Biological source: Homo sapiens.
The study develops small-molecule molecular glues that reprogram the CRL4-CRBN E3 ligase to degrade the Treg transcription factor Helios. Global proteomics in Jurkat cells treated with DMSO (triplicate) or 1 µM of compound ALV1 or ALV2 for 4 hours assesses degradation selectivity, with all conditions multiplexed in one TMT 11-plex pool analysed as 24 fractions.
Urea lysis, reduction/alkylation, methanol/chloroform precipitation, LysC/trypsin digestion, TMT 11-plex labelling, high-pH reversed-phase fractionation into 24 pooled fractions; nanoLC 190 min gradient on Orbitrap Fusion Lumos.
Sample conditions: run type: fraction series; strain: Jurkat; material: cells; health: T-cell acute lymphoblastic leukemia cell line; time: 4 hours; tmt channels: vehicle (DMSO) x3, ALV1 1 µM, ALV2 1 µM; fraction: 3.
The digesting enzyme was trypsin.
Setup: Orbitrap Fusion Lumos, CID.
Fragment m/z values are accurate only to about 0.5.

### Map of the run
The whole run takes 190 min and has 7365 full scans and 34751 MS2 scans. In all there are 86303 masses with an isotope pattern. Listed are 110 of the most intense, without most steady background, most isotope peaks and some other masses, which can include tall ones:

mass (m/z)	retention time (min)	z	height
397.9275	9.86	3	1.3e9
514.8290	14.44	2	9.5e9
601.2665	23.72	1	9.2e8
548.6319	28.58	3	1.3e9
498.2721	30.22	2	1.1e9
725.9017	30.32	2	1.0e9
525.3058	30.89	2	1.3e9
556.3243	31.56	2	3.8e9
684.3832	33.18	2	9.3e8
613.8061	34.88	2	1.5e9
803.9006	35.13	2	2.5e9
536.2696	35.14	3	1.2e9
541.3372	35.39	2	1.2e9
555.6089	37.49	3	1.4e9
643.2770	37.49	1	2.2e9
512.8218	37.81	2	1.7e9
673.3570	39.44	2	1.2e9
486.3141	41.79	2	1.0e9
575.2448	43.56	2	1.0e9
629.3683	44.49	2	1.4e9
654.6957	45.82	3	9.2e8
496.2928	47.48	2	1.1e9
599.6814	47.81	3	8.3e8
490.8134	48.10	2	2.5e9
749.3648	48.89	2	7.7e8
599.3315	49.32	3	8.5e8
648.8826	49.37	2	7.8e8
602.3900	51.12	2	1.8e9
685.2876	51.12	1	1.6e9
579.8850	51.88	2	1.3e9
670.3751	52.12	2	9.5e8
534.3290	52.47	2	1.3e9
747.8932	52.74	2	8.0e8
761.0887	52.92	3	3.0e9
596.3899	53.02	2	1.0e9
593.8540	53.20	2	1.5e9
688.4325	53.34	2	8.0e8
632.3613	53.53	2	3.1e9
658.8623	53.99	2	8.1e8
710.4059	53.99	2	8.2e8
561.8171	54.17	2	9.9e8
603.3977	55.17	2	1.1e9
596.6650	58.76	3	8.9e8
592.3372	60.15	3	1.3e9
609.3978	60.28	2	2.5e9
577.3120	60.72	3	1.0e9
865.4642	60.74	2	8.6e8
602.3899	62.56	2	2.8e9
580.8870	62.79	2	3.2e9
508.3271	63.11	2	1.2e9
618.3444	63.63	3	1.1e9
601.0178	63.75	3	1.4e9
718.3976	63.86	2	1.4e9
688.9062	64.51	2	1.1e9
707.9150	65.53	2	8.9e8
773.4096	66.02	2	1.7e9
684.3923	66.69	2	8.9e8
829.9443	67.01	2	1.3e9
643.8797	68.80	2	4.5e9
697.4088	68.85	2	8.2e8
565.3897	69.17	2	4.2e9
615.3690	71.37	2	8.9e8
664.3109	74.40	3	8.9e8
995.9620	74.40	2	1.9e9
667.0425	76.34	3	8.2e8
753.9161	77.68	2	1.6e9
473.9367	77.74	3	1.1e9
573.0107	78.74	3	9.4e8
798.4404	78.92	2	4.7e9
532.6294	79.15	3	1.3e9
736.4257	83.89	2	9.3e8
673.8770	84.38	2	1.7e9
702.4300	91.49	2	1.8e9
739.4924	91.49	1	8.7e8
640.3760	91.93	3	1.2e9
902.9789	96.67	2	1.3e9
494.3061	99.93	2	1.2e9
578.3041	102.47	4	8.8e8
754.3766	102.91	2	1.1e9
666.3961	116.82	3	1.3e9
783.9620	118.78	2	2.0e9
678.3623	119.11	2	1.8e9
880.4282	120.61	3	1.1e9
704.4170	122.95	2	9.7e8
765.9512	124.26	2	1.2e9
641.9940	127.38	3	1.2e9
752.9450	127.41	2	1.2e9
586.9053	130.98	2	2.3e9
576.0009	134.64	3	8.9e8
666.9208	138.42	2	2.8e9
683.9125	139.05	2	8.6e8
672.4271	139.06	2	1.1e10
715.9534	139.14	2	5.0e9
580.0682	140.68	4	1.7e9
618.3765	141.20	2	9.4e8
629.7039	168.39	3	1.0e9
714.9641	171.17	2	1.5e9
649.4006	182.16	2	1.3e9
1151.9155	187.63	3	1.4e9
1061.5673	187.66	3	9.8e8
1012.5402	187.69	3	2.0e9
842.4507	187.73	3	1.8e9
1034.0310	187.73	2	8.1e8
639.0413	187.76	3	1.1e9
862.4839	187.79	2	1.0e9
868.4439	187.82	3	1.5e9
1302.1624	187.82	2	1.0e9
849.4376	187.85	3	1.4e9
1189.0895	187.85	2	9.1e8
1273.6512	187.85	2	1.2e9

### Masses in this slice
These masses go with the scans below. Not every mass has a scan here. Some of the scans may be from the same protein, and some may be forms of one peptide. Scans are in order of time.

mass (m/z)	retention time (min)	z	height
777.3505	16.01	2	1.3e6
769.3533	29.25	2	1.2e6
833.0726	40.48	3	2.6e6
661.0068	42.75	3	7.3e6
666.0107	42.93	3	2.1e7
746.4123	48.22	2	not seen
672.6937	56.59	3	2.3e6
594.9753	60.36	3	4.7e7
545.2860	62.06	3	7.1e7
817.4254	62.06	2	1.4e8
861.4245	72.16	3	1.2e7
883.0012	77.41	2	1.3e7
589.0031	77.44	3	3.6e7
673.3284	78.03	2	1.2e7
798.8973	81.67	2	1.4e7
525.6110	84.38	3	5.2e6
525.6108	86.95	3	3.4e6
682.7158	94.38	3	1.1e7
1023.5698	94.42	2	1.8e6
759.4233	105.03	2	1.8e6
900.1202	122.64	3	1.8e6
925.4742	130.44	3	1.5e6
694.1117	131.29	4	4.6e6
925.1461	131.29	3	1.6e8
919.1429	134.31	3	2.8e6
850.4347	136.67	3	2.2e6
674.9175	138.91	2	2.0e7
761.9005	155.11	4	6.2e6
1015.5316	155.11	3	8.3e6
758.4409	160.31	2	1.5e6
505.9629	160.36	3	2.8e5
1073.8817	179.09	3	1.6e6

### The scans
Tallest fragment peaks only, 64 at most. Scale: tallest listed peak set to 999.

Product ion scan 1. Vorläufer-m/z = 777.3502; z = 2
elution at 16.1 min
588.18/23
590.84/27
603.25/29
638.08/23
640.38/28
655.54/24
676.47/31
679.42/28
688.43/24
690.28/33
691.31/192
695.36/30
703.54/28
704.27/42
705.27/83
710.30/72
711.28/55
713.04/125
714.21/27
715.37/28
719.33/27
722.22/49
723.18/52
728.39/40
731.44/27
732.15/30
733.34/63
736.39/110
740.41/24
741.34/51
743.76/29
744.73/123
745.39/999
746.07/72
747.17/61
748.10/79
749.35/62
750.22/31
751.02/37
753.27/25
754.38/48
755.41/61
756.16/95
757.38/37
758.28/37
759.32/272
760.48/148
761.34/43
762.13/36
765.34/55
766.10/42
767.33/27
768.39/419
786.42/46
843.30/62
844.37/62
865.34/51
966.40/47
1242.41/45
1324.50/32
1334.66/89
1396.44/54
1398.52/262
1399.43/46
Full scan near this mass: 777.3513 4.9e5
Annotation:
  588.18 y5+
  786.42 y7+
  640.38 b3+
  865.34 b5+
  966.40 b6+
  1242.41 b8+
  1398.52 b10+
  740.41 a4+
  1399.43 b10+ iso1
Call: [+229.1629]-C[+57.0215]SYQPTM[+15.9949]EGVH
Confidence: 0.55
Protein: Filamin-A (FLNA, P21333), if the peptide is right

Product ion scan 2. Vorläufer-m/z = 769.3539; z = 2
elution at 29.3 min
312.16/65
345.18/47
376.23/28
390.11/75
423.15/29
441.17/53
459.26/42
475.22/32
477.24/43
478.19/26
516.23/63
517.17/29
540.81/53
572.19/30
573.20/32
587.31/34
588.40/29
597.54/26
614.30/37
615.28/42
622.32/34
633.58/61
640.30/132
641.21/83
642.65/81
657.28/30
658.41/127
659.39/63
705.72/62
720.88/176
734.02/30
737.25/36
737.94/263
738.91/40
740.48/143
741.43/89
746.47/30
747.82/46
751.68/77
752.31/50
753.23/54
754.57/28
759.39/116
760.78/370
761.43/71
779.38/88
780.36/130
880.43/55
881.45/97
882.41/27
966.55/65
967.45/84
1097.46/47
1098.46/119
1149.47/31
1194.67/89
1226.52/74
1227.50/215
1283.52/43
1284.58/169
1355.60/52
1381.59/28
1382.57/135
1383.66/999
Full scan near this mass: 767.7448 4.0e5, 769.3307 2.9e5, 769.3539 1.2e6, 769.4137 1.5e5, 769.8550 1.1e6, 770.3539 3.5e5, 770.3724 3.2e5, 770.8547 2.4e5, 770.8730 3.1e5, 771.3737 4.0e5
Annotation:
  312.16 y3+
  441.17 y4+
  572.19 y5+
  390.11 b1+
  477.24 b2+
  640.30 b3+
  966.55 b6+
  1097.46 b7+
  1226.52 b8+
  1283.52 b9+
  1382.57 b10+
  423.15 y4-H2O+
  752.31 y7-H2O+
  880.43 y8-H2O+
  881.45 y8-NH3+
  459.26 b2-H2O+
  622.32 b3-H2O+
  740.48 a4+
  882.41 y8-NH3+ iso1
Call: [+229.1629]-C[+57.0215]SYQPTMEGVH
Confidence: 0.99
Protein: Filamin-A (FLNA, P21333)

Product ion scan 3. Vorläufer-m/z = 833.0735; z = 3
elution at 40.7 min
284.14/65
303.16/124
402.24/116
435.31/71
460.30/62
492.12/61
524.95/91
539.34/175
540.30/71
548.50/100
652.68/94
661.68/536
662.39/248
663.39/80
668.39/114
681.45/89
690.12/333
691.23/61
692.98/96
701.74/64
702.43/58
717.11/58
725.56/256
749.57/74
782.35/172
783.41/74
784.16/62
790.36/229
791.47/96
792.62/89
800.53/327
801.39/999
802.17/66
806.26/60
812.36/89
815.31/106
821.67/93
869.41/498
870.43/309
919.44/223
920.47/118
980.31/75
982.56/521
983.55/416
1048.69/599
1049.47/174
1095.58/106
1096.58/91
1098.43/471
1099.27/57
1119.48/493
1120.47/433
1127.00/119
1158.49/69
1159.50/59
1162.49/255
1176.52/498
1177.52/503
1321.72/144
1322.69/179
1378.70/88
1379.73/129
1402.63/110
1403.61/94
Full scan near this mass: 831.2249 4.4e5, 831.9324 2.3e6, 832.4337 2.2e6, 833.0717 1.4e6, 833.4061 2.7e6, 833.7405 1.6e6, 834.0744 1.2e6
Annotation:
  303.16 y3+
  402.24 y4+
  539.34 y5+
  668.39 y6+
  782.35 y7+
  869.41 y8+
  982.56 y9+
  1095.58 y10+
  548.50 y10++
  1321.72 y12+
  661.68 y12++
  1378.70 y13+
  690.12 y13++
  725.56 y14++
  662.39 b4+
  790.36 b5+
  919.44 b6+
  524.95 b7++
  1119.48 b8+
  1176.52 b9+
  1402.63 b11+
  701.74 b11++
  815.31 b13++
  1048.69 b17++
  1098.43 b18++
  1127.00 b19++
  1162.49 b20++
  1158.49 b9-H2O+
  692.98 b11-H2O++
  749.57 b12-H2O++
  540.30 y5+ iso1
  663.39 b4+ iso1
  783.41 y7+ iso1
  791.47 b5+ iso1
  870.43 y8+ iso1
  920.47 b6+ iso1
  983.55 y9+ iso1
  1096.58 y10+ iso1
  1120.47 b8+ iso1
  1403.61 b11+ iso1
Call: [+229.1629]-DSTEQEEAGPEILSNEHVGAR
Confidence: 0.99
Protein: Zinc finger E-box-binding homeobox 1 (ZEB1, P37275)

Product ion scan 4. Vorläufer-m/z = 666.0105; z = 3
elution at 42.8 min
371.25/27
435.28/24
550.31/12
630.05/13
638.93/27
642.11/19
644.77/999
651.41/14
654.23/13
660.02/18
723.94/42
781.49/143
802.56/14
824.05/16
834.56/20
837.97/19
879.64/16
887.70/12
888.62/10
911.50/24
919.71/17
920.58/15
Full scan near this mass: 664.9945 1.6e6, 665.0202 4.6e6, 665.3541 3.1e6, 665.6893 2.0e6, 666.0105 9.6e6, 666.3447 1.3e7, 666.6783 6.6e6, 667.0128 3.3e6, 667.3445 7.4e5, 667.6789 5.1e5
Annotation:
  435.28 y3+
  834.56 y15++
  723.94 b12++
  781.49 b13++
  911.50 b15++
Call: [+229.1629]-VMATTGGTNLRDDIM[+15.9949]R
Confidence: 0.90
Protein: Probable ATP-dependent RNA helicase DDX6 (DDX6, P26196)

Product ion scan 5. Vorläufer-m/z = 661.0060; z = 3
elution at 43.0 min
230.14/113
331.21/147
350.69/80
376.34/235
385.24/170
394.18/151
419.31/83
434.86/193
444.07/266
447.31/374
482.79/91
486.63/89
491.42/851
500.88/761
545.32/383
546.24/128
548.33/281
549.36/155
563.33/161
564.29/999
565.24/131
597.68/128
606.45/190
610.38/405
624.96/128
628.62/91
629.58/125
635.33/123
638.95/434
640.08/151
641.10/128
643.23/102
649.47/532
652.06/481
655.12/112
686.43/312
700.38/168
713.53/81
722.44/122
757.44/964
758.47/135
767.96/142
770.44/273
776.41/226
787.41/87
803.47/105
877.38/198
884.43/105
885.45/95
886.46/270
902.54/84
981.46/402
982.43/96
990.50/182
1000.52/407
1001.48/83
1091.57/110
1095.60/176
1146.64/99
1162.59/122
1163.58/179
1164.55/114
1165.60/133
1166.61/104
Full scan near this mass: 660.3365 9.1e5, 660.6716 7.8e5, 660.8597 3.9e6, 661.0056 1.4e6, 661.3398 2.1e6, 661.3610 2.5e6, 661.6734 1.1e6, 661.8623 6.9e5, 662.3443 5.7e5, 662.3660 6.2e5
Annotation:
  376.34 y1+
  447.31 y2+
  610.38 y3+
  770.44 y4+
  884.43 y5+
  981.46 y6+
  491.42 y6++
  1095.60 y7+
  548.33 y7++
  563.33 b3+
  700.38 b4+
  350.69 b4++
  787.41 b5+
  394.18 b5++
  886.46 b6+
  444.07 b6++
  1000.52 b7+
  500.88 b7++
  606.45 b9++
  686.43 b10++
  545.32 b3-H2O+
  434.86 b6-H2O++
  655.12 precursor-H2O+++
  982.43 y6+ iso1
  1001.48 b7+ iso1
Call: [+229.1629]-FAN[+0.9840]HSVNPNC[+57.0215]YAK[+229.1629]
Confidence: 0.95
Protein: Histone-lysine N-methyltransferase EZH2 (EZH2, Q15910) (or a close relative)

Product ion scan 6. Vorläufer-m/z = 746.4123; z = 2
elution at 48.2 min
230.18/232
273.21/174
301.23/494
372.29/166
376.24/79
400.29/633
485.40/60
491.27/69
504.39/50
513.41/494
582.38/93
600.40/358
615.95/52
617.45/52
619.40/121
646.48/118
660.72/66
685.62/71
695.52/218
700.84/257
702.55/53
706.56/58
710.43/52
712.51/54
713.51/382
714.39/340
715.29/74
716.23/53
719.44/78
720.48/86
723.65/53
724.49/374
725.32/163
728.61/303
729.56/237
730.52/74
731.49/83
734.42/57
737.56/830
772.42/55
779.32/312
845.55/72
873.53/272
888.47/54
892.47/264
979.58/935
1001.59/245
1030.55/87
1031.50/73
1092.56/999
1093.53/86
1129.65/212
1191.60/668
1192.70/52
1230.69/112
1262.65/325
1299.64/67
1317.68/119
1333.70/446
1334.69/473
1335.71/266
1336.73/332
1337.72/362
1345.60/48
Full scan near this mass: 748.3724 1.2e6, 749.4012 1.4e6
Annotation:
  491.27 y4+
  619.40 y5+
  779.32 y6+
  892.47 y7+
  979.58 y8+
  1092.56 y9+
  1191.60 y10+
  301.23 b1+
  400.29 b2+
  513.41 b3+
  600.40 b4+
  713.51 b5+
  873.53 b6+
  1001.59 b7+
  1129.65 b8+
  1230.69 b9+
  1317.68 b10+
  582.38 b4-H2O+
  695.52 b5-H2O+
  1299.64 b10-H2O+
  273.21 a1+
  372.29 a2+
  485.40 a3+
  845.55 a6+
  737.56 precursor-H2O++
  1093.53 y9+ iso1
  1192.70 y10+ iso1
Call: [+229.1629]-AVLSLC[+57.0215]QQTSR
Confidence: 0.99
Protein: Leucine-rich repeat protein 1 (LRR1, Q96L50)

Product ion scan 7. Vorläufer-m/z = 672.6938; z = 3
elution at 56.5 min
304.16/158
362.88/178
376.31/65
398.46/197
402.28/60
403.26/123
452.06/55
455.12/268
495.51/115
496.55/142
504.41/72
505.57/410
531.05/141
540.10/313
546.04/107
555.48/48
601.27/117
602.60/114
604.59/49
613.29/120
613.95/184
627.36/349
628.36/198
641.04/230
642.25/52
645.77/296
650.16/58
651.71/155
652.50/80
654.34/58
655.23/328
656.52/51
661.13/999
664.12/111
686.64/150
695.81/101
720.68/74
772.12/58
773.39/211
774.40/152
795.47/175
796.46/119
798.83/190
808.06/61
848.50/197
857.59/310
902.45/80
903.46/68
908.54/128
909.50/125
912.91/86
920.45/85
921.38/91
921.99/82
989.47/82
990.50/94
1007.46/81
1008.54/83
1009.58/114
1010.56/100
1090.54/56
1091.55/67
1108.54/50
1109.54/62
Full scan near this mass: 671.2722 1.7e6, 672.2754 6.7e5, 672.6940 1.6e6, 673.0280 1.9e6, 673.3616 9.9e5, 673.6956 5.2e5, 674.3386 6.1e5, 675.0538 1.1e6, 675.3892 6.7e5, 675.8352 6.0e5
Annotation:
  304.16 y2+
  403.26 y3+
  773.39 y7+
  920.45 y8+
  1007.46 y9+
  504.41 y9++
  1108.54 y10+
  695.81 y13++
  808.06 y16++
  402.28 b2+
  627.36 b5+
  795.47 b7+
  908.54 b8+
  1009.58 b9+
  505.57 b9++
  772.12 b14++
  921.38 b17++
  654.34 y6-H2O+
  902.45 y8-H2O+
  989.47 y9-H2O+
  990.50 y9-NH3+
  1090.54 y10-H2O+
  1091.55 y10-NH3+
  540.10 b10-H2O++
  613.29 b11-H2O++
Call: [+229.1629]-ATPGAPALTSM[+15.9949]TPTAVER
Confidence: 0.99
Protein: Protein HIRA (HIRA, P54198)

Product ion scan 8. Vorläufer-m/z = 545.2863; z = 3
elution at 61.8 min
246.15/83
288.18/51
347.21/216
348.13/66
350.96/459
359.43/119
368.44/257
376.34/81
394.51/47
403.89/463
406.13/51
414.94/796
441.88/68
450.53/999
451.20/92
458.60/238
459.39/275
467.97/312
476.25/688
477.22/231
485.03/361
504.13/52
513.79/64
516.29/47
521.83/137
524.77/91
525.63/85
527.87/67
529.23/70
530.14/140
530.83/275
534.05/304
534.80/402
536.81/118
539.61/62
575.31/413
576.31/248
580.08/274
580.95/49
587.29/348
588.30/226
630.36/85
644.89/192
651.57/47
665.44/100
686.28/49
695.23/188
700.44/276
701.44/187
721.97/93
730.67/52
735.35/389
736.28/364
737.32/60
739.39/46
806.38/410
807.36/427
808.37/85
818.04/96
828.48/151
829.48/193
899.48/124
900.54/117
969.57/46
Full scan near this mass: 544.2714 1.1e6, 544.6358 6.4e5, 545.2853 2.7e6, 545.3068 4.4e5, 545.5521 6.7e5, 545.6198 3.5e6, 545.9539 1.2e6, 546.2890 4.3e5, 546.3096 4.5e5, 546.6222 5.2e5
Annotation:
  246.15 y2+
  347.21 y3+
  476.25 y4+
  575.31 y5+
  288.18 y5++
  735.35 y6+
  368.44 y6++
  806.38 y7+
  403.89 y7++
  467.97 y8++
  587.29 b3+
  700.44 b4+
  828.48 b5+
  899.48 b6+
  450.53 b6++
  530.14 b7++
  580.08 b8++ or y10-H2O++
  477.22 y4+ iso1
Call: [+229.1629]-VEELQAC[+57.0215]VETAR
Confidence: 0.99
Protein: Nuclear mitotic apparatus protein 1 (NUMA1, Q14980)

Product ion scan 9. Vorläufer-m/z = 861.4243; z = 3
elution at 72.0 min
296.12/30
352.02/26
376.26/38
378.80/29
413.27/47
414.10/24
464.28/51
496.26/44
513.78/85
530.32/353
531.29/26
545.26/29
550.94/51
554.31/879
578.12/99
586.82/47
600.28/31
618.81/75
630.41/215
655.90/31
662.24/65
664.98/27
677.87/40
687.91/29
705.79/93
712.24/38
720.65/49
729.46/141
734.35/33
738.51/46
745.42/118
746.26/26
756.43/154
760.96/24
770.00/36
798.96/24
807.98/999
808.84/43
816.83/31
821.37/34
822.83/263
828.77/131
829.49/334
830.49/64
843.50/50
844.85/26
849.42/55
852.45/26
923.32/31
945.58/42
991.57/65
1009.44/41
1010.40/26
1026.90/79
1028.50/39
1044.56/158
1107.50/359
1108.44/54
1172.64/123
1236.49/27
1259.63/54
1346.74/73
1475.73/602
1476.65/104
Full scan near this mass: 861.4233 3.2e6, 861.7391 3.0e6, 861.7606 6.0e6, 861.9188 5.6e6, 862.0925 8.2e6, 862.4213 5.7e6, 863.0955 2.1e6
Annotation:
  376.26 y1+
  530.32 y3+
  756.43 y5+
  378.80 y5++
  923.32 y6+
  1107.50 y8+
  554.31 y8++
  1236.49 y9+
  618.81 y9++
  662.24 y10++
  705.79 y11++
  770.00 y12++
  745.42 b5+
  945.58 b7+
  1044.56 b8+
  1172.64 b9+
  1259.63 b10+
  630.41 b10++
  1346.74 b11+
  1475.73 b12+
  413.27 y6-H3PO4++
  1009.44 y8-H3PO4+
  600.28 b4-NH3+
  664.98 b11-H2O++
  729.46 b12-H2O++
  821.37 b14-H2O++
  828.77 precursor-H3PO4+++
  531.29 y3+ iso1
  746.26 b5+ iso1
  1108.44 y8+ iso1
  1476.65 b12+ iso1
Call: [+229.1629]-MQAGQISVQSSEPSS[+79.9663]PEPGK[+229.1629]
Confidence: 0.90
Close rivals: [+229.1629]-MQAGQISVQSSEPS[+79.9663]SPEPGK[+229.1629] - 0.10
Positional isomers that this scan does not fully resolve.
Protein: Zinc finger E-box-binding homeobox 1 (ZEB1, P37275)

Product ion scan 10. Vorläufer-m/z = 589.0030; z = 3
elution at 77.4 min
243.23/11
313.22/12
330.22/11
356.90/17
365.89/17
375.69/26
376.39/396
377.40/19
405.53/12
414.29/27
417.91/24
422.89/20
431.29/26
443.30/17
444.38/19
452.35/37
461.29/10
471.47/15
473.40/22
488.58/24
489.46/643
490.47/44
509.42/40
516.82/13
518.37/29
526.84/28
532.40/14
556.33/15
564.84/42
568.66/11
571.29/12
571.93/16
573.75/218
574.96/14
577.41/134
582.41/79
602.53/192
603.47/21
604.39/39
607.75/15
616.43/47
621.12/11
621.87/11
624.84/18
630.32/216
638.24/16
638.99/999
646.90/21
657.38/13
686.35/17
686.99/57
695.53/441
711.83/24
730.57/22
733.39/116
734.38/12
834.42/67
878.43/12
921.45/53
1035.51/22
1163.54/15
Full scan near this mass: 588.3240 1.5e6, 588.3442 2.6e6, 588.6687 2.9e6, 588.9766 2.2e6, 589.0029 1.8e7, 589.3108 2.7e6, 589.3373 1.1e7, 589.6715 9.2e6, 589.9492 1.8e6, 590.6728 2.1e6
Annotation:
  376.39 y1+
  489.46 y2+
  602.53 y3+
  730.57 y4+
  604.39 b3+
  733.39 b4+
  834.42 b5+
  417.91 b5++
  921.45 b6+
  1035.51 b7+
  518.37 b7++
  582.41 b8++
  638.99 b9++
  695.53 b10++
  452.35 b6-H2O++
  509.42 b7-H2O++
  573.75 b8-H2O++ or b8-NH3++
  377.40 y1+ iso1
  490.47 y2+ iso1
  603.47 y3+ iso1
  734.38 b4+ iso1
Call: [+229.1629]-C[+57.0215]TLETSNQLLK[+229.1629]
Confidence: 0.99
Protein: tRNA dimethylallyltransferase (TRIT1, Q9H3H1)

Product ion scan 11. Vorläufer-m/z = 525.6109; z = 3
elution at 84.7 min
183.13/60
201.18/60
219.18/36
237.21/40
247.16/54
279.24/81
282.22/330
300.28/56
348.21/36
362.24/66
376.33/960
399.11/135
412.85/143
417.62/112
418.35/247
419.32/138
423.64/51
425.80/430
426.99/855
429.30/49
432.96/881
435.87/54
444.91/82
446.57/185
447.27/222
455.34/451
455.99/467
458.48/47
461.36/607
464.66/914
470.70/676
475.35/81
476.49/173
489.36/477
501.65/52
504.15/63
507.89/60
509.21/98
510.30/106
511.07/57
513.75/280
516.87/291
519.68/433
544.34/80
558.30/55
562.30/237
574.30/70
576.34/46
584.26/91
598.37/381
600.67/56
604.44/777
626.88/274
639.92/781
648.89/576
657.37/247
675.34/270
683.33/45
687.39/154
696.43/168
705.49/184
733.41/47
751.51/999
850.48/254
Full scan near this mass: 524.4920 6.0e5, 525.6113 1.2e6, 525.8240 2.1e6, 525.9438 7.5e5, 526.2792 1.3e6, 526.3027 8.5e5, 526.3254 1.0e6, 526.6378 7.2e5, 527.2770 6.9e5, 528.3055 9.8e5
Annotation:
  279.24 y2+
  751.51 y6+
  376.33 y6++
  444.91 y7++
  574.30 b3+
  687.39 b4+
  412.85 b5++
  598.37 b8++
  648.89 b9++
  432.96 b9+++
  705.49 b10++
  470.70 b10+++
  362.24 y3-H2O+
  733.41 y6-H2O+
  435.87 y7-H2O++
  447.27 b6-H2O++
  696.43 b10-H2O++
  519.68 precursor-H2O+++
Call: [+229.1629]-EQSLHSFHTLF
Confidence: 0.99
Protein: Histone-lysine N-methyltransferase EZH2 (EZH2, Q15910) (or a close relative)

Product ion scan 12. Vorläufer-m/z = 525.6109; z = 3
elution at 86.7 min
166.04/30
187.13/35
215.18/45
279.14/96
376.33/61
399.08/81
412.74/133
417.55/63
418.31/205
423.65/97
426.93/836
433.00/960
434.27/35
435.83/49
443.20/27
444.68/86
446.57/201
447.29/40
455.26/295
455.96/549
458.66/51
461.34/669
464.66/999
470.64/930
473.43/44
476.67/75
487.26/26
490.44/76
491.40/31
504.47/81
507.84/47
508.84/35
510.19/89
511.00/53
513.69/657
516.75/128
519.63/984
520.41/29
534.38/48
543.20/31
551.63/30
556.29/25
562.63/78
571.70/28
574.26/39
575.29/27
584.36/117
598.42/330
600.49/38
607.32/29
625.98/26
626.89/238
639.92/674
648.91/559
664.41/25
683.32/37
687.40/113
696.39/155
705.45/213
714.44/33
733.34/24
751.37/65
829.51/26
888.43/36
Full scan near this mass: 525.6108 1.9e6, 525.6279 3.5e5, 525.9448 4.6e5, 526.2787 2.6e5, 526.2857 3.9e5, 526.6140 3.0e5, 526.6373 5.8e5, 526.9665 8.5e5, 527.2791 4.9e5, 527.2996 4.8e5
Same precursor as scan 11, but 2 min later. Recurring here: that scan's b9++, b9+++, b10++, b10+++, y2+, y6+, y6++ and y7++.
Annotation:
  166.04 y1+
  279.14 y2+
  664.41 y5+
  751.37 y6+
  376.33 y6++
  888.43 y7+
  444.68 y7++
  487.26 b2+
  574.26 b3+
  687.40 b4+
  412.74 b5++
  455.96 b6++
  598.42 b8++
  648.91 b9++
  433.00 b9+++
  705.45 b10++
  470.64 b10+++
  556.29 b3-H2O+
  639.92 b9-H2O++
  696.39 b10-H2O++
  519.63 precursor-H2O+++
Call: [+229.1629]-EQSLHSFHTLF
Confidence: 0.99
Protein: Histone-lysine N-methyltransferase EZH2 (EZH2, Q15910) (or a close relative)

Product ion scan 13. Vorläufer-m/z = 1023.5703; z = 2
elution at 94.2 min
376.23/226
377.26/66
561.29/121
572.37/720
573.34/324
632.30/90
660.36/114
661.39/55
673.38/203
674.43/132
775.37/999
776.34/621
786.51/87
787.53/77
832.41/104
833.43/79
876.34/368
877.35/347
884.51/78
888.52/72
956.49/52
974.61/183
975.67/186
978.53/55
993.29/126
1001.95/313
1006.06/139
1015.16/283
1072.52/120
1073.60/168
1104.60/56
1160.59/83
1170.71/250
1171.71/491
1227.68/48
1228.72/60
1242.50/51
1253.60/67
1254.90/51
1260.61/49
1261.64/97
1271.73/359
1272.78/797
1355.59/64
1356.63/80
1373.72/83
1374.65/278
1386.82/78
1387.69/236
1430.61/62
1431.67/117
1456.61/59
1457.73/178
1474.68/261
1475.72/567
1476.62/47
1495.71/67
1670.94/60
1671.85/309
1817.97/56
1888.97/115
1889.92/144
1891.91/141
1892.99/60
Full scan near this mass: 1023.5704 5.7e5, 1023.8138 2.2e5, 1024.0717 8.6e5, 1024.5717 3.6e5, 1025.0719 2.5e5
Annotation:
  376.23 y1+
  572.37 y3+
  673.38 y4+
  786.51 y5+
  974.61 y7+
  1073.60 y8+
  1170.71 y9+
  1271.73 y10+
  1386.82 y11+
  561.29 b3+
  660.36 b4+
  775.37 b5+
  876.34 b6+
  1072.52 b8+
  1260.61 b10+
  1373.72 b11+
  1474.68 b12+
  1670.94 b14+
  1253.60 y10-H2O+
  1242.50 b10-H2O+
  1355.59 b11-H2O+
  1356.63 b11-NH3+
  1456.61 b12-H2O+
  1457.73 b12-NH3+
  632.30 a4+
  377.26 y1+ iso1
  573.34 y3+ iso1
  661.39 b4+ iso1
  776.34 b5+ iso1
Call: [+229.1629]-GC[+57.0215]NVDTPVSTLTPVK[+229.1629]
Confidence: 0.99
Protein: Leucine-rich repeat protein 1 (LRR1, Q96L50)

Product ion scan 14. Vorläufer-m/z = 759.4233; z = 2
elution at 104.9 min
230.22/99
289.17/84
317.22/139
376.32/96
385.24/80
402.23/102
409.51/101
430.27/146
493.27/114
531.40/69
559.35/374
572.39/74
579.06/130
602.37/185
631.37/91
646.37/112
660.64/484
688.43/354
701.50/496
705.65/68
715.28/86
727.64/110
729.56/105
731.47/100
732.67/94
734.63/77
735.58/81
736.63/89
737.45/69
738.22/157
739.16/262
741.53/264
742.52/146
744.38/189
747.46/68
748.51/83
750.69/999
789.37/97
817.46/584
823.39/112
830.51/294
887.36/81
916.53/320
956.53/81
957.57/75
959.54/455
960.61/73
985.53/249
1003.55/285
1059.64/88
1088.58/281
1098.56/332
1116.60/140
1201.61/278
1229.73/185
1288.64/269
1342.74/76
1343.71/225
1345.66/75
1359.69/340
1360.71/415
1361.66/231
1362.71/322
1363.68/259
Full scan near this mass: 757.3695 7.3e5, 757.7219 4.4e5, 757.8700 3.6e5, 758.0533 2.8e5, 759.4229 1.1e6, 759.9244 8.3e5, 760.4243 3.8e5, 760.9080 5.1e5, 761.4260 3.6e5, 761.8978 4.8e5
Annotation:
  289.17 y2+
  402.23 y3+
  602.37 y5+
  701.50 y6+
  830.51 y7+
  959.54 y8+
  1088.58 y9+
  1201.61 y10+
  317.22 b1+
  430.27 b2+
  559.35 b3+
  688.43 b4+
  817.46 b5+
  916.53 b6+
  1003.55 b7+
  1116.60 b8+
  1229.73 b9+
  1343.71 b10+
  385.24 y3-NH3+
  985.53 b7-H2O+
  1098.56 b8-H2O+
  531.40 a3+
  750.69 precursor-H2O++
  960.61 y8+ iso1
Call: [+229.1629]-SLEEEVSILNR
Confidence: 0.99
Protein: Nuclear mitotic apparatus protein 1 (NUMA1, Q14980)

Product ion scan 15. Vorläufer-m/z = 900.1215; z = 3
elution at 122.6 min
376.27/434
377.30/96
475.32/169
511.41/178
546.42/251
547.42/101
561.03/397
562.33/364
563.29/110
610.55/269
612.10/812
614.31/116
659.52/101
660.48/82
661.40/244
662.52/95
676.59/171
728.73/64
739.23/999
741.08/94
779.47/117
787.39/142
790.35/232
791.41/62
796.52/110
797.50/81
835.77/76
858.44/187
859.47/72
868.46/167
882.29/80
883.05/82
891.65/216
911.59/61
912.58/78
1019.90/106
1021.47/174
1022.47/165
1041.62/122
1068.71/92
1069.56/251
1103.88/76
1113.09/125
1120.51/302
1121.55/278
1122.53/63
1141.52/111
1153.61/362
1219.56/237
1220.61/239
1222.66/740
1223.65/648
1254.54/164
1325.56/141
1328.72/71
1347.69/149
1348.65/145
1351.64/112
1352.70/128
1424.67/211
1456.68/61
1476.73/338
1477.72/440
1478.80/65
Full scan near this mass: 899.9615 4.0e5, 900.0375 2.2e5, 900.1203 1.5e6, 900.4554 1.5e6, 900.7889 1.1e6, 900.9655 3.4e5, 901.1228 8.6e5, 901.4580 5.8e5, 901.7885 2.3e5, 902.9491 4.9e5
Annotation:
  376.27 y1+
  475.32 y2+
  562.33 y3+
  661.40 y4+
  1068.71 y7+
  1222.66 y9+
  612.10 y9++
  1351.64 y10+
  676.59 y10++
  787.39 b6+
  858.44 b7+
  1021.47 b8+
  511.41 b8++
  1120.51 b9+
  561.03 b9++
  1219.56 b10+
  610.55 b10++
  1347.69 b11+
  1476.73 b12+
  739.23 b12++
  1019.90 b17++
  790.35 y5+ or y12++
  377.30 y1+ iso1
  563.29 y3+ iso1
  662.52 y4+ iso1
  859.47 b7+ iso1
  1223.65 y9+ iso1
  1348.65 b11+ iso1
Call: [+229.1629]-D[-18.0106]GSC[+57.0215]GVAYVVQEPGDYEVSVK[+229.1629]
Confidence: 0.60
Close rivals: [+229.1629]-DGS[-18.0106]C[+57.0215]GVAYVVQEPGDYEVSVK[+229.1629] - 0.30
Positional isomers that this scan does not fully resolve.
Protein: Filamin-A (FLNA, P21333)

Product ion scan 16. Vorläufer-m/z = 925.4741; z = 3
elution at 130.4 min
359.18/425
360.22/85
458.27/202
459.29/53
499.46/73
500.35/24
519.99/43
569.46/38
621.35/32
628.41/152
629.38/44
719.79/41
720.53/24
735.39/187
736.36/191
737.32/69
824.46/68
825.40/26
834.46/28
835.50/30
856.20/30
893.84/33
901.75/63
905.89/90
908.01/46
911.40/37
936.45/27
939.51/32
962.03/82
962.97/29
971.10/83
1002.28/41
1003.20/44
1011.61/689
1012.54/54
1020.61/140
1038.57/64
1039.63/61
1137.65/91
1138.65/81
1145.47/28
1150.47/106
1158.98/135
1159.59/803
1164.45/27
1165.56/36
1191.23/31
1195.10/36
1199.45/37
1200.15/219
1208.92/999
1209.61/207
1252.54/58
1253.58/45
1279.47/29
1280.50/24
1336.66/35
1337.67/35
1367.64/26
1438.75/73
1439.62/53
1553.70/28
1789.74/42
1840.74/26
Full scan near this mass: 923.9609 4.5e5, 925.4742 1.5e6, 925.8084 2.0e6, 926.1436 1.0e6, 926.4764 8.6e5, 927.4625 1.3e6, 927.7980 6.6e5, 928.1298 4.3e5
Annotation:
  359.18 y3+
  458.27 y4+
  621.35 y5+
  735.39 y6+
  834.46 y7+
  1164.45 y10+
  1336.66 y12+
  499.46 b3+
  628.41 b4+
  824.46 b6+
  939.51 b7+
  1038.57 b8+
  1137.65 b9+
  1252.54 b10+
  1367.64 b11+
  1438.75 b12+
  719.79 b12++
  1553.70 b13+
  971.10 b17++
  1158.98 b20++
  1208.92 b21++
  962.03 b17-H2O++
  1011.61 b18-H2O++
  1020.61 b8-H2O+ or b18++
  1150.47 b20-H2O++ or b20-NH3++
  360.22 y3+ iso1
  459.29 y4+ iso1
  500.35 b3+ iso1
  629.38 b4+ iso1
  825.40 b6+ iso1
  1253.58 b10+ iso1
  1337.67 y12+ iso1
  1439.62 b12+ iso1
Call: [+229.1629]-GLVEPVDVVDN[+0.9840]ADGTQTVNYVPSR
Confidence: 0.95
Protein: Filamin-A (FLNA, P21333)

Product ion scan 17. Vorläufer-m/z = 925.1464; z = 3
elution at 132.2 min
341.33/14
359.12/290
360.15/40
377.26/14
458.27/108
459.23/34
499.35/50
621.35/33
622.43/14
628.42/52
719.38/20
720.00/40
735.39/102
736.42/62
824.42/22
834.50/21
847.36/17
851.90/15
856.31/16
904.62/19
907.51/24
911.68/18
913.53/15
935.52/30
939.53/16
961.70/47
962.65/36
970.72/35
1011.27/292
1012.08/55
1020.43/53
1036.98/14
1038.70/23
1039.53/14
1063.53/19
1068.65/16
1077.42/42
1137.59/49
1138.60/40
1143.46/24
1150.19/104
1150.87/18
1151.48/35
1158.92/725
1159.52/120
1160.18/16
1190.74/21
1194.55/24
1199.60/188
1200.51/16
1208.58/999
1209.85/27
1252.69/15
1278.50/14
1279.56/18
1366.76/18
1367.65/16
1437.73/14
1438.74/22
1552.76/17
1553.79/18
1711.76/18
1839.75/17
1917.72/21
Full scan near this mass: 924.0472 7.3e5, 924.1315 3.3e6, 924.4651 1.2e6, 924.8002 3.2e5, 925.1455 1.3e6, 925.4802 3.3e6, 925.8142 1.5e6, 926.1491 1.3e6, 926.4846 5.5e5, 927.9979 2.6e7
Relative to scan 16, this peptide measures about 0.98 Da lighter. Shared peaks include scan 16's b17++, b20++, b21++, y3+, y4+, y5+, y6+ and y7+.
Annotation:
  359.12 y3+
  458.27 y4+
  621.35 y5+
  735.39 y6+
  834.50 y7+
  935.52 y8+
  1063.53 y9+
  499.35 b3+
  628.42 b4+
  824.42 b6+
  939.53 b7+
  1038.70 b8+
  1137.59 b9+
  1252.69 b10+
  1366.76 b11+
  719.38 b12++
  970.72 b17++
  1158.92 b20++
  1208.58 b21++
  961.70 b17-H2O++
  1011.27 b18-H2O++
  1199.60 b21-H2O++ or b21-NH3++
  360.15 y3+ iso1
  459.23 y4+ iso1
  622.43 y5+ iso1
  736.42 y6+ iso1
  1039.53 b8+ iso1
  1138.60 b9+ iso1
  1367.65 b11+ iso1
Call: [+229.1629]-GLVEPVDVVDNADGTQTVNYVPSR
Confidence: 0.99
Protein: Filamin-A (FLNA, P21333)

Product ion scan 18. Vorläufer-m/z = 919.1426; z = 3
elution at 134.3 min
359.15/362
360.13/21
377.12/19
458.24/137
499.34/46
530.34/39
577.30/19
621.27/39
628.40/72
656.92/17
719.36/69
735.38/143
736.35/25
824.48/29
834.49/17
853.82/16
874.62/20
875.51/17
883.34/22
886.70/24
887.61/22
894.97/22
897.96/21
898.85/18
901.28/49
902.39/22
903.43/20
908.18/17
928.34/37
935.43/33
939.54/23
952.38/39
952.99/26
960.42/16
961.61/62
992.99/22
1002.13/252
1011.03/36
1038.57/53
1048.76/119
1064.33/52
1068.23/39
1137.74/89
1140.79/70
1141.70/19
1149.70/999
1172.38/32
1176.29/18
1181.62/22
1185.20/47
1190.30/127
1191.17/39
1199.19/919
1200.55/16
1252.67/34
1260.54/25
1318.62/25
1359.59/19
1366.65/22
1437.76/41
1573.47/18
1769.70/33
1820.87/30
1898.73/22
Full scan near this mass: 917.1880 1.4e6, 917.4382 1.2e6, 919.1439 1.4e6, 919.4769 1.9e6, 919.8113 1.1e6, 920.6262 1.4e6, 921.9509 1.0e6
Against scan 17, the neutral mass is about 18.01 Da lighter. Recurring here: that scan's b11+, b12++, y3+, y4+, y5+, y6+, y7+ and y8+. Moved by the same mass, divided by the ion's charge: that scan's b17++ to 961.61, b20++ to 1149.70, b21++ to 1199.19.
Annotation:
  359.15 y3+
  458.24 y4+
  621.27 y5+
  735.38 y6+
  834.49 y7+
  935.43 y8+
  1318.62 y12+
  499.34 b3+
  628.40 b4+
  824.48 b6+
  939.54 b7+
  1038.57 b8+
  1137.74 b9+
  1252.67 b10+
  1366.65 b11+
  1437.76 b12+
  719.36 b12++
  1820.87 b16+
  961.61 b17++
  1011.03 b18++
  1068.23 b19++
  1149.70 b20++
  1199.19 b21++
  952.38 b17-H2O++
  1002.13 b18-H2O++
  1140.79 b20-H2O++
  1190.30 b21-H2O++
  360.13 y3+ iso1
  736.35 y6+ iso1
Call: [+229.1629]-GLVEPVDVVDNAD[-18.0106]GTQTVNYVPSR
Confidence: 0.55
Close rivals: [+229.1629]-GLVEPVDVVDNADGT[-18.0106]QTVNYVPSR - 0.30
Positional isomers that this scan does not fully resolve.
Protein: Filamin-A (FLNA, P21333)

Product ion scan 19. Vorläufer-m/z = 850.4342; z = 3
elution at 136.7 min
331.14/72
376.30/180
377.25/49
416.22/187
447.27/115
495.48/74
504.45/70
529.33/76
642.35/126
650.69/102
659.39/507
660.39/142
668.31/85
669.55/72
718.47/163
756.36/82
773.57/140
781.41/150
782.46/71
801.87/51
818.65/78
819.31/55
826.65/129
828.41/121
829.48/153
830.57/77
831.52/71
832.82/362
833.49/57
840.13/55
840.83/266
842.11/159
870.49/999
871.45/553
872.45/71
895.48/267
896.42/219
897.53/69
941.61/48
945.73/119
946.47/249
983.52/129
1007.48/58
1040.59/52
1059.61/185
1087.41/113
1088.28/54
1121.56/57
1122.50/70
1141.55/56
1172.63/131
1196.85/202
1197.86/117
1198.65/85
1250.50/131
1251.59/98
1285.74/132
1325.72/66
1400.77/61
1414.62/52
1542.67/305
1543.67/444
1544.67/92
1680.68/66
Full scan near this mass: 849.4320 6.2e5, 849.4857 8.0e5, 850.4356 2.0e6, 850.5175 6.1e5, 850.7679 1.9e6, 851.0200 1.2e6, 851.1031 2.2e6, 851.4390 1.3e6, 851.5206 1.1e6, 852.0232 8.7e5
Annotation:
  376.30 y1+
  659.39 y3+
  773.57 y4+
  870.49 y5+
  1007.48 y6+
  504.45 y6++
  650.69 y8++
  828.41 y11++
  941.61 y13++
  377.25 b1+
  668.31 b3+
  781.41 b4+
  895.48 b5+
  1121.56 b7+
  1250.50 b8+
  1542.67 b10+
  840.83 b11++
  642.35 y3-NH3+
  756.36 y4-NH3+
  1087.41 b15++ or y15++
  660.39 y3+ iso1
  782.46 b4+ iso1
  871.45 y5+ iso1
  1251.59 b8+ iso1
Call: [+229.1629]-FYQINPEEYEHPNPWK[+229.1629]
Confidence: 0.99
Protein: F-box only protein 11 (FBXO11, Q86XK2)

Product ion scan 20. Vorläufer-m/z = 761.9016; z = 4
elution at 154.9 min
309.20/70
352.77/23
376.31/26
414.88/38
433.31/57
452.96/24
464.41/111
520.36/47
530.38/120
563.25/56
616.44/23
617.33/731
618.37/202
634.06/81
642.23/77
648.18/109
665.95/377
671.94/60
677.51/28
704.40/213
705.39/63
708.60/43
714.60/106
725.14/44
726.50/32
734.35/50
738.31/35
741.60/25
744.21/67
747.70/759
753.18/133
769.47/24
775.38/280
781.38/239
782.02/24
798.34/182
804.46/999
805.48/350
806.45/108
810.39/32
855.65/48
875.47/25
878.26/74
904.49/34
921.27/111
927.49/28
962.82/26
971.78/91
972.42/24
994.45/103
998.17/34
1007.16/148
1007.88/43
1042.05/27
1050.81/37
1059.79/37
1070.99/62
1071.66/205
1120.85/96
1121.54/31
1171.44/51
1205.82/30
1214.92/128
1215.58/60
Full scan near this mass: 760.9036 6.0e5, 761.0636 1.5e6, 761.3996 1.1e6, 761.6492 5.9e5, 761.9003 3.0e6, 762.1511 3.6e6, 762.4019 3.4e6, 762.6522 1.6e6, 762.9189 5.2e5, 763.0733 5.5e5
Annotation:
  376.31 y1+
  433.31 y2+
  520.36 y3+
  617.33 y4+
  309.20 y4++
  704.40 y5+
  904.49 y7+
  1059.79 y18++
  563.25 b3+
  927.49 b6+
  464.41 b6++
  634.06 b9++
  798.34 b12++
  855.65 b13++
  921.27 b14++
  971.78 b15++
  1007.16 b16++
  1070.99 b17++
  1120.85 b18++
  1214.92 b20++
  810.39 b5-H2O+
  618.37 y4+ iso1
  705.39 y5+ iso1
Call: [+229.1629]-FADQHVPEISIQDMTAQVTSPSGK[+229.1629]
Confidence: 0.99
Protein: a variant or close relative of Filamin-A (FLNA, P21333)

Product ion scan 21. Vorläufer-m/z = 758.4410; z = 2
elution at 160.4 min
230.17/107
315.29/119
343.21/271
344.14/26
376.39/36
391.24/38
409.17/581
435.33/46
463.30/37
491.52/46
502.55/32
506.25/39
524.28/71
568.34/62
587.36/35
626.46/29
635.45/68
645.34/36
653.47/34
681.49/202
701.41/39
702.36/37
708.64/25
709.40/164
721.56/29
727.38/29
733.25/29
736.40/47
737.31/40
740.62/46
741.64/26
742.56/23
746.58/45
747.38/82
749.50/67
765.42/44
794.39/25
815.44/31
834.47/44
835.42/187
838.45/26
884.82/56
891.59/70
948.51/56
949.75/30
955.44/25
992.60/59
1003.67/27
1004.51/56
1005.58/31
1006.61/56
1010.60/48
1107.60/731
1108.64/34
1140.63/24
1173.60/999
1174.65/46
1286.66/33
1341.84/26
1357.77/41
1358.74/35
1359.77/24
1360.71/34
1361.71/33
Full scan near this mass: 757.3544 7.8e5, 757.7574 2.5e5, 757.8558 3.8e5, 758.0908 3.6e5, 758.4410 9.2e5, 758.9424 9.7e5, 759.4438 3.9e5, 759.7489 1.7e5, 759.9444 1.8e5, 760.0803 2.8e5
Annotation:
  409.17 y3+
  524.28 y4+
  835.42 y7+
  948.51 y8+
  1173.60 y10+
  587.36 y10++
  343.21 b1+
  568.34 b3+
  681.49 b4+
  891.59 b6+
  992.60 b7+
  1107.60 b8+
  1341.84 b10+
  391.24 y3-H2O+
  506.25 y4-H2O+
  315.29 a1+
  653.47 a4+
  749.50 precursor-H2O++
  1108.64 b8+ iso1
  1174.65 y10+ iso1
Call: [+229.1629]-LPQLPITN[+0.9840]FSR
Confidence: 0.99
Protein: Filamin-A (FLNA, P21333)

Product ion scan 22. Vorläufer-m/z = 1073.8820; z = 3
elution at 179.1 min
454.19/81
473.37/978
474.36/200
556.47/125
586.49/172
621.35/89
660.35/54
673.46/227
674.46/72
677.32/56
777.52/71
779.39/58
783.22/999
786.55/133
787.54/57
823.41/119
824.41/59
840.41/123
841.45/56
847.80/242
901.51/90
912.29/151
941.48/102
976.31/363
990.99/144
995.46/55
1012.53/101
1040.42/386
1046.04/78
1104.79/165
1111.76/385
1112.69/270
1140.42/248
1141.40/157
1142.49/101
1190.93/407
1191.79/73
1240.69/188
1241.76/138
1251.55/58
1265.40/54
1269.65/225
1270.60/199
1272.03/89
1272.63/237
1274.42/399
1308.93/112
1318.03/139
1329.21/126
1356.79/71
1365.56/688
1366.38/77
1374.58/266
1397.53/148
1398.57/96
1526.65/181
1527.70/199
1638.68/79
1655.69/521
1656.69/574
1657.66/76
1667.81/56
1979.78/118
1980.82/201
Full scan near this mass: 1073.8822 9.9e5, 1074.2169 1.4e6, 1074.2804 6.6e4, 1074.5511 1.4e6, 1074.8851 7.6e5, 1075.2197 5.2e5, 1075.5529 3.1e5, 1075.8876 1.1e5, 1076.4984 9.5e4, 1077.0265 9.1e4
Annotation:
  473.37 y2+
  586.49 y3+
  673.46 y4+
  786.55 y5+
  901.51 y6+
  1111.76 y8+
  556.47 y8++
  1240.69 y9+
  783.22 y12++
  847.80 y13++
  912.29 y14++
  976.31 y15++
  1040.42 y17++
  1104.79 y18++
  1140.42 y19++
  1190.93 y20++
  1272.63 y21++
  677.32 b6+
  840.41 b7+
  941.48 b8+
  1012.53 b9+
  1269.65 b12+
  1397.53 b13+
  1526.65 b14+
  1655.69 b15+
  1979.78 b18+
  1274.42 b23++
  1318.03 b24++
  1374.58 b25++
  660.35 b6-NH3+
  823.41 b7-NH3+
  995.46 b9-NH3+
  1251.55 b12-H2O+
  1638.68 b15-NH3+
  1046.04 b19-H2O++
  1265.40 b23-H2O++
  1308.93 b24-H2O++
  1365.56 b25-H2O++
  474.36 y2+ iso1
  674.46 y4+ iso1
  787.54 y5+ iso1
  824.41 b7-NH3+ iso1
  841.45 b7+ iso1
  1112.69 y8+ iso1
  1241.76 y9+ iso1
  1270.60 b12+ iso1
  1398.57 b13+ iso1
  1527.70 b14+ iso1
  1656.69 b15+ iso1
Call: NTQGYLYTAEGAQEEPQVEPLDLSLPK[+229.1629]
Confidence: 0.99
Protein: Zinc finger E-box-binding homeobox 1 (ZEB1, P37275)

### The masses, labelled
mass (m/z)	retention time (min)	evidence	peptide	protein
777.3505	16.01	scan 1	[+229.1629]-C[+57.0215]SYQPTM[+15.9949]EGVH (uncertain)	FLNA, if the peptide is right
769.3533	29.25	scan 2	[+229.1629]-C[+57.0215]SYQPTMEGVH	FLNA
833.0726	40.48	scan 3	[+229.1629]-DSTEQEEAGPEILSNEHVGAR	ZEB1
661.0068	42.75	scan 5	[+229.1629]-FAN[+0.9840]HSVNPNC[+57.0215]YAK[+229.1629]	EZH2 (or a close relative)
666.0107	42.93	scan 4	[+229.1629]-VMATTGGTNLRDDIM[+15.9949]R	DDX6
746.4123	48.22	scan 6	[+229.1629]-AVLSLC[+57.0215]QQTSR	LRR1
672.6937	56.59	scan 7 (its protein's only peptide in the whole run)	[+229.1629]-ATPGAPALTSM[+15.9949]TPTAVER	HIRA (rests on one peptide)
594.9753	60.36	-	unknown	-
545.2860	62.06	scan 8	[+229.1629]-VEELQAC[+57.0215]VETAR	NUMA1
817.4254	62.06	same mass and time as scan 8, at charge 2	[+229.1629]-VEELQAC[+57.0215]VETAR	NUMA1
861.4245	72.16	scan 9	[+229.1629]-MQAGQISVQSSEPSS[+79.9663]PEPGK[+229.1629] (site uncertain)	ZEB1
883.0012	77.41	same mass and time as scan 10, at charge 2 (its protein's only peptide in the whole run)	[+229.1629]-C[+57.0215]TLETSNQLLK[+229.1629]	TRIT1 (rests on one peptide)
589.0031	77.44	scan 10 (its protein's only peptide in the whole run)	[+229.1629]-C[+57.0215]TLETSNQLLK[+229.1629]	TRIT1 (rests on one peptide)
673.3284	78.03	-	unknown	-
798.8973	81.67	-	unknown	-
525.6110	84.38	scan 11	[+229.1629]-EQSLHSFHTLF	EZH2 (or a close relative)
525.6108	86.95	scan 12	[+229.1629]-EQSLHSFHTLF	EZH2 (or a close relative)
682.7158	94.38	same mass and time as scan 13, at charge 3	[+229.1629]-GC[+57.0215]NVDTPVSTLTPVK[+229.1629]	LRR1
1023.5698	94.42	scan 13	[+229.1629]-GC[+57.0215]NVDTPVSTLTPVK[+229.1629]	LRR1
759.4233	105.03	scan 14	[+229.1629]-SLEEEVSILNR	NUMA1
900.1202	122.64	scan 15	[+229.1629]-D[-18.0106]GSC[+57.0215]GVAYVVQEPGDYEVSVK[+229.1629] (site uncertain)	FLNA
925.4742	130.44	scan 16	[+229.1629]-GLVEPVDVVDN[+0.9840]ADGTQTVNYVPSR	FLNA
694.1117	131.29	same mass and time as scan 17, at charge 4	[+229.1629]-GLVEPVDVVDNADGTQTVNYVPSR	FLNA
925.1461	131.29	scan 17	[+229.1629]-GLVEPVDVVDNADGTQTVNYVPSR	FLNA
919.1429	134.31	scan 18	[+229.1629]-GLVEPVDVVDNAD[-18.0106]GTQTVNYVPSR (site uncertain)	FLNA
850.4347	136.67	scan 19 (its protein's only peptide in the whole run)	[+229.1629]-FYQINPEEYEHPNPWK[+229.1629]	FBXO11 (rests on one peptide)
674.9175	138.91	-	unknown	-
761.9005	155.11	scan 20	[+229.1629]-FADQHVPEISIQDMTAQVTSPSGK[+229.1629]	a variant or close relative of FLNA
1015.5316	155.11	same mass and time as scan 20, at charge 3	[+229.1629]-FADQHVPEISIQDMTAQVTSPSGK[+229.1629]	a variant or close relative of FLNA
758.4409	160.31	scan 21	[+229.1629]-LPQLPITN[+0.9840]FSR	FLNA
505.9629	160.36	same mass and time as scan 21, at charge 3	[+229.1629]-LPQLPITN[+0.9840]FSR	FLNA
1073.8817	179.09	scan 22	NTQGYLYTAEGAQEEPQVEPLDLSLPK[+229.1629]	ZEB1

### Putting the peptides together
- Scans 2, 15, 16, 17, 18, 20 and 21: 5 peptides of Filamin-A (FLNA, P21333) or of its close relatives. Scan 1 may belong here too.
- Scans 3, 9 and 22: 3 peptides of Zinc finger E-box-binding homeobox 1 (ZEB1, P37275). These scans cover residues 632-651, 715-741 and 994-1014 of its 1124 residues.
- Scans 5, 11 and 12: 2 peptides of Histone-lysine N-methyltransferase EZH2 (EZH2, Q15910). These scans cover residues 275-285 and 686-698 of its 746 residues. Each could also come from a close relative.
- Scans 6 and 13: 2 peptides of Leucine-rich repeat protein 1 (LRR1, Q96L50). These scans cover residues 28-38 and 113-127 of its 414 residues.
- Scans 8 and 14: 2 peptides of Nuclear mitotic apparatus protein 1 (NUMA1, Q14980). These scans cover residues 652-663 and 1229-1239 of its 2115 residues.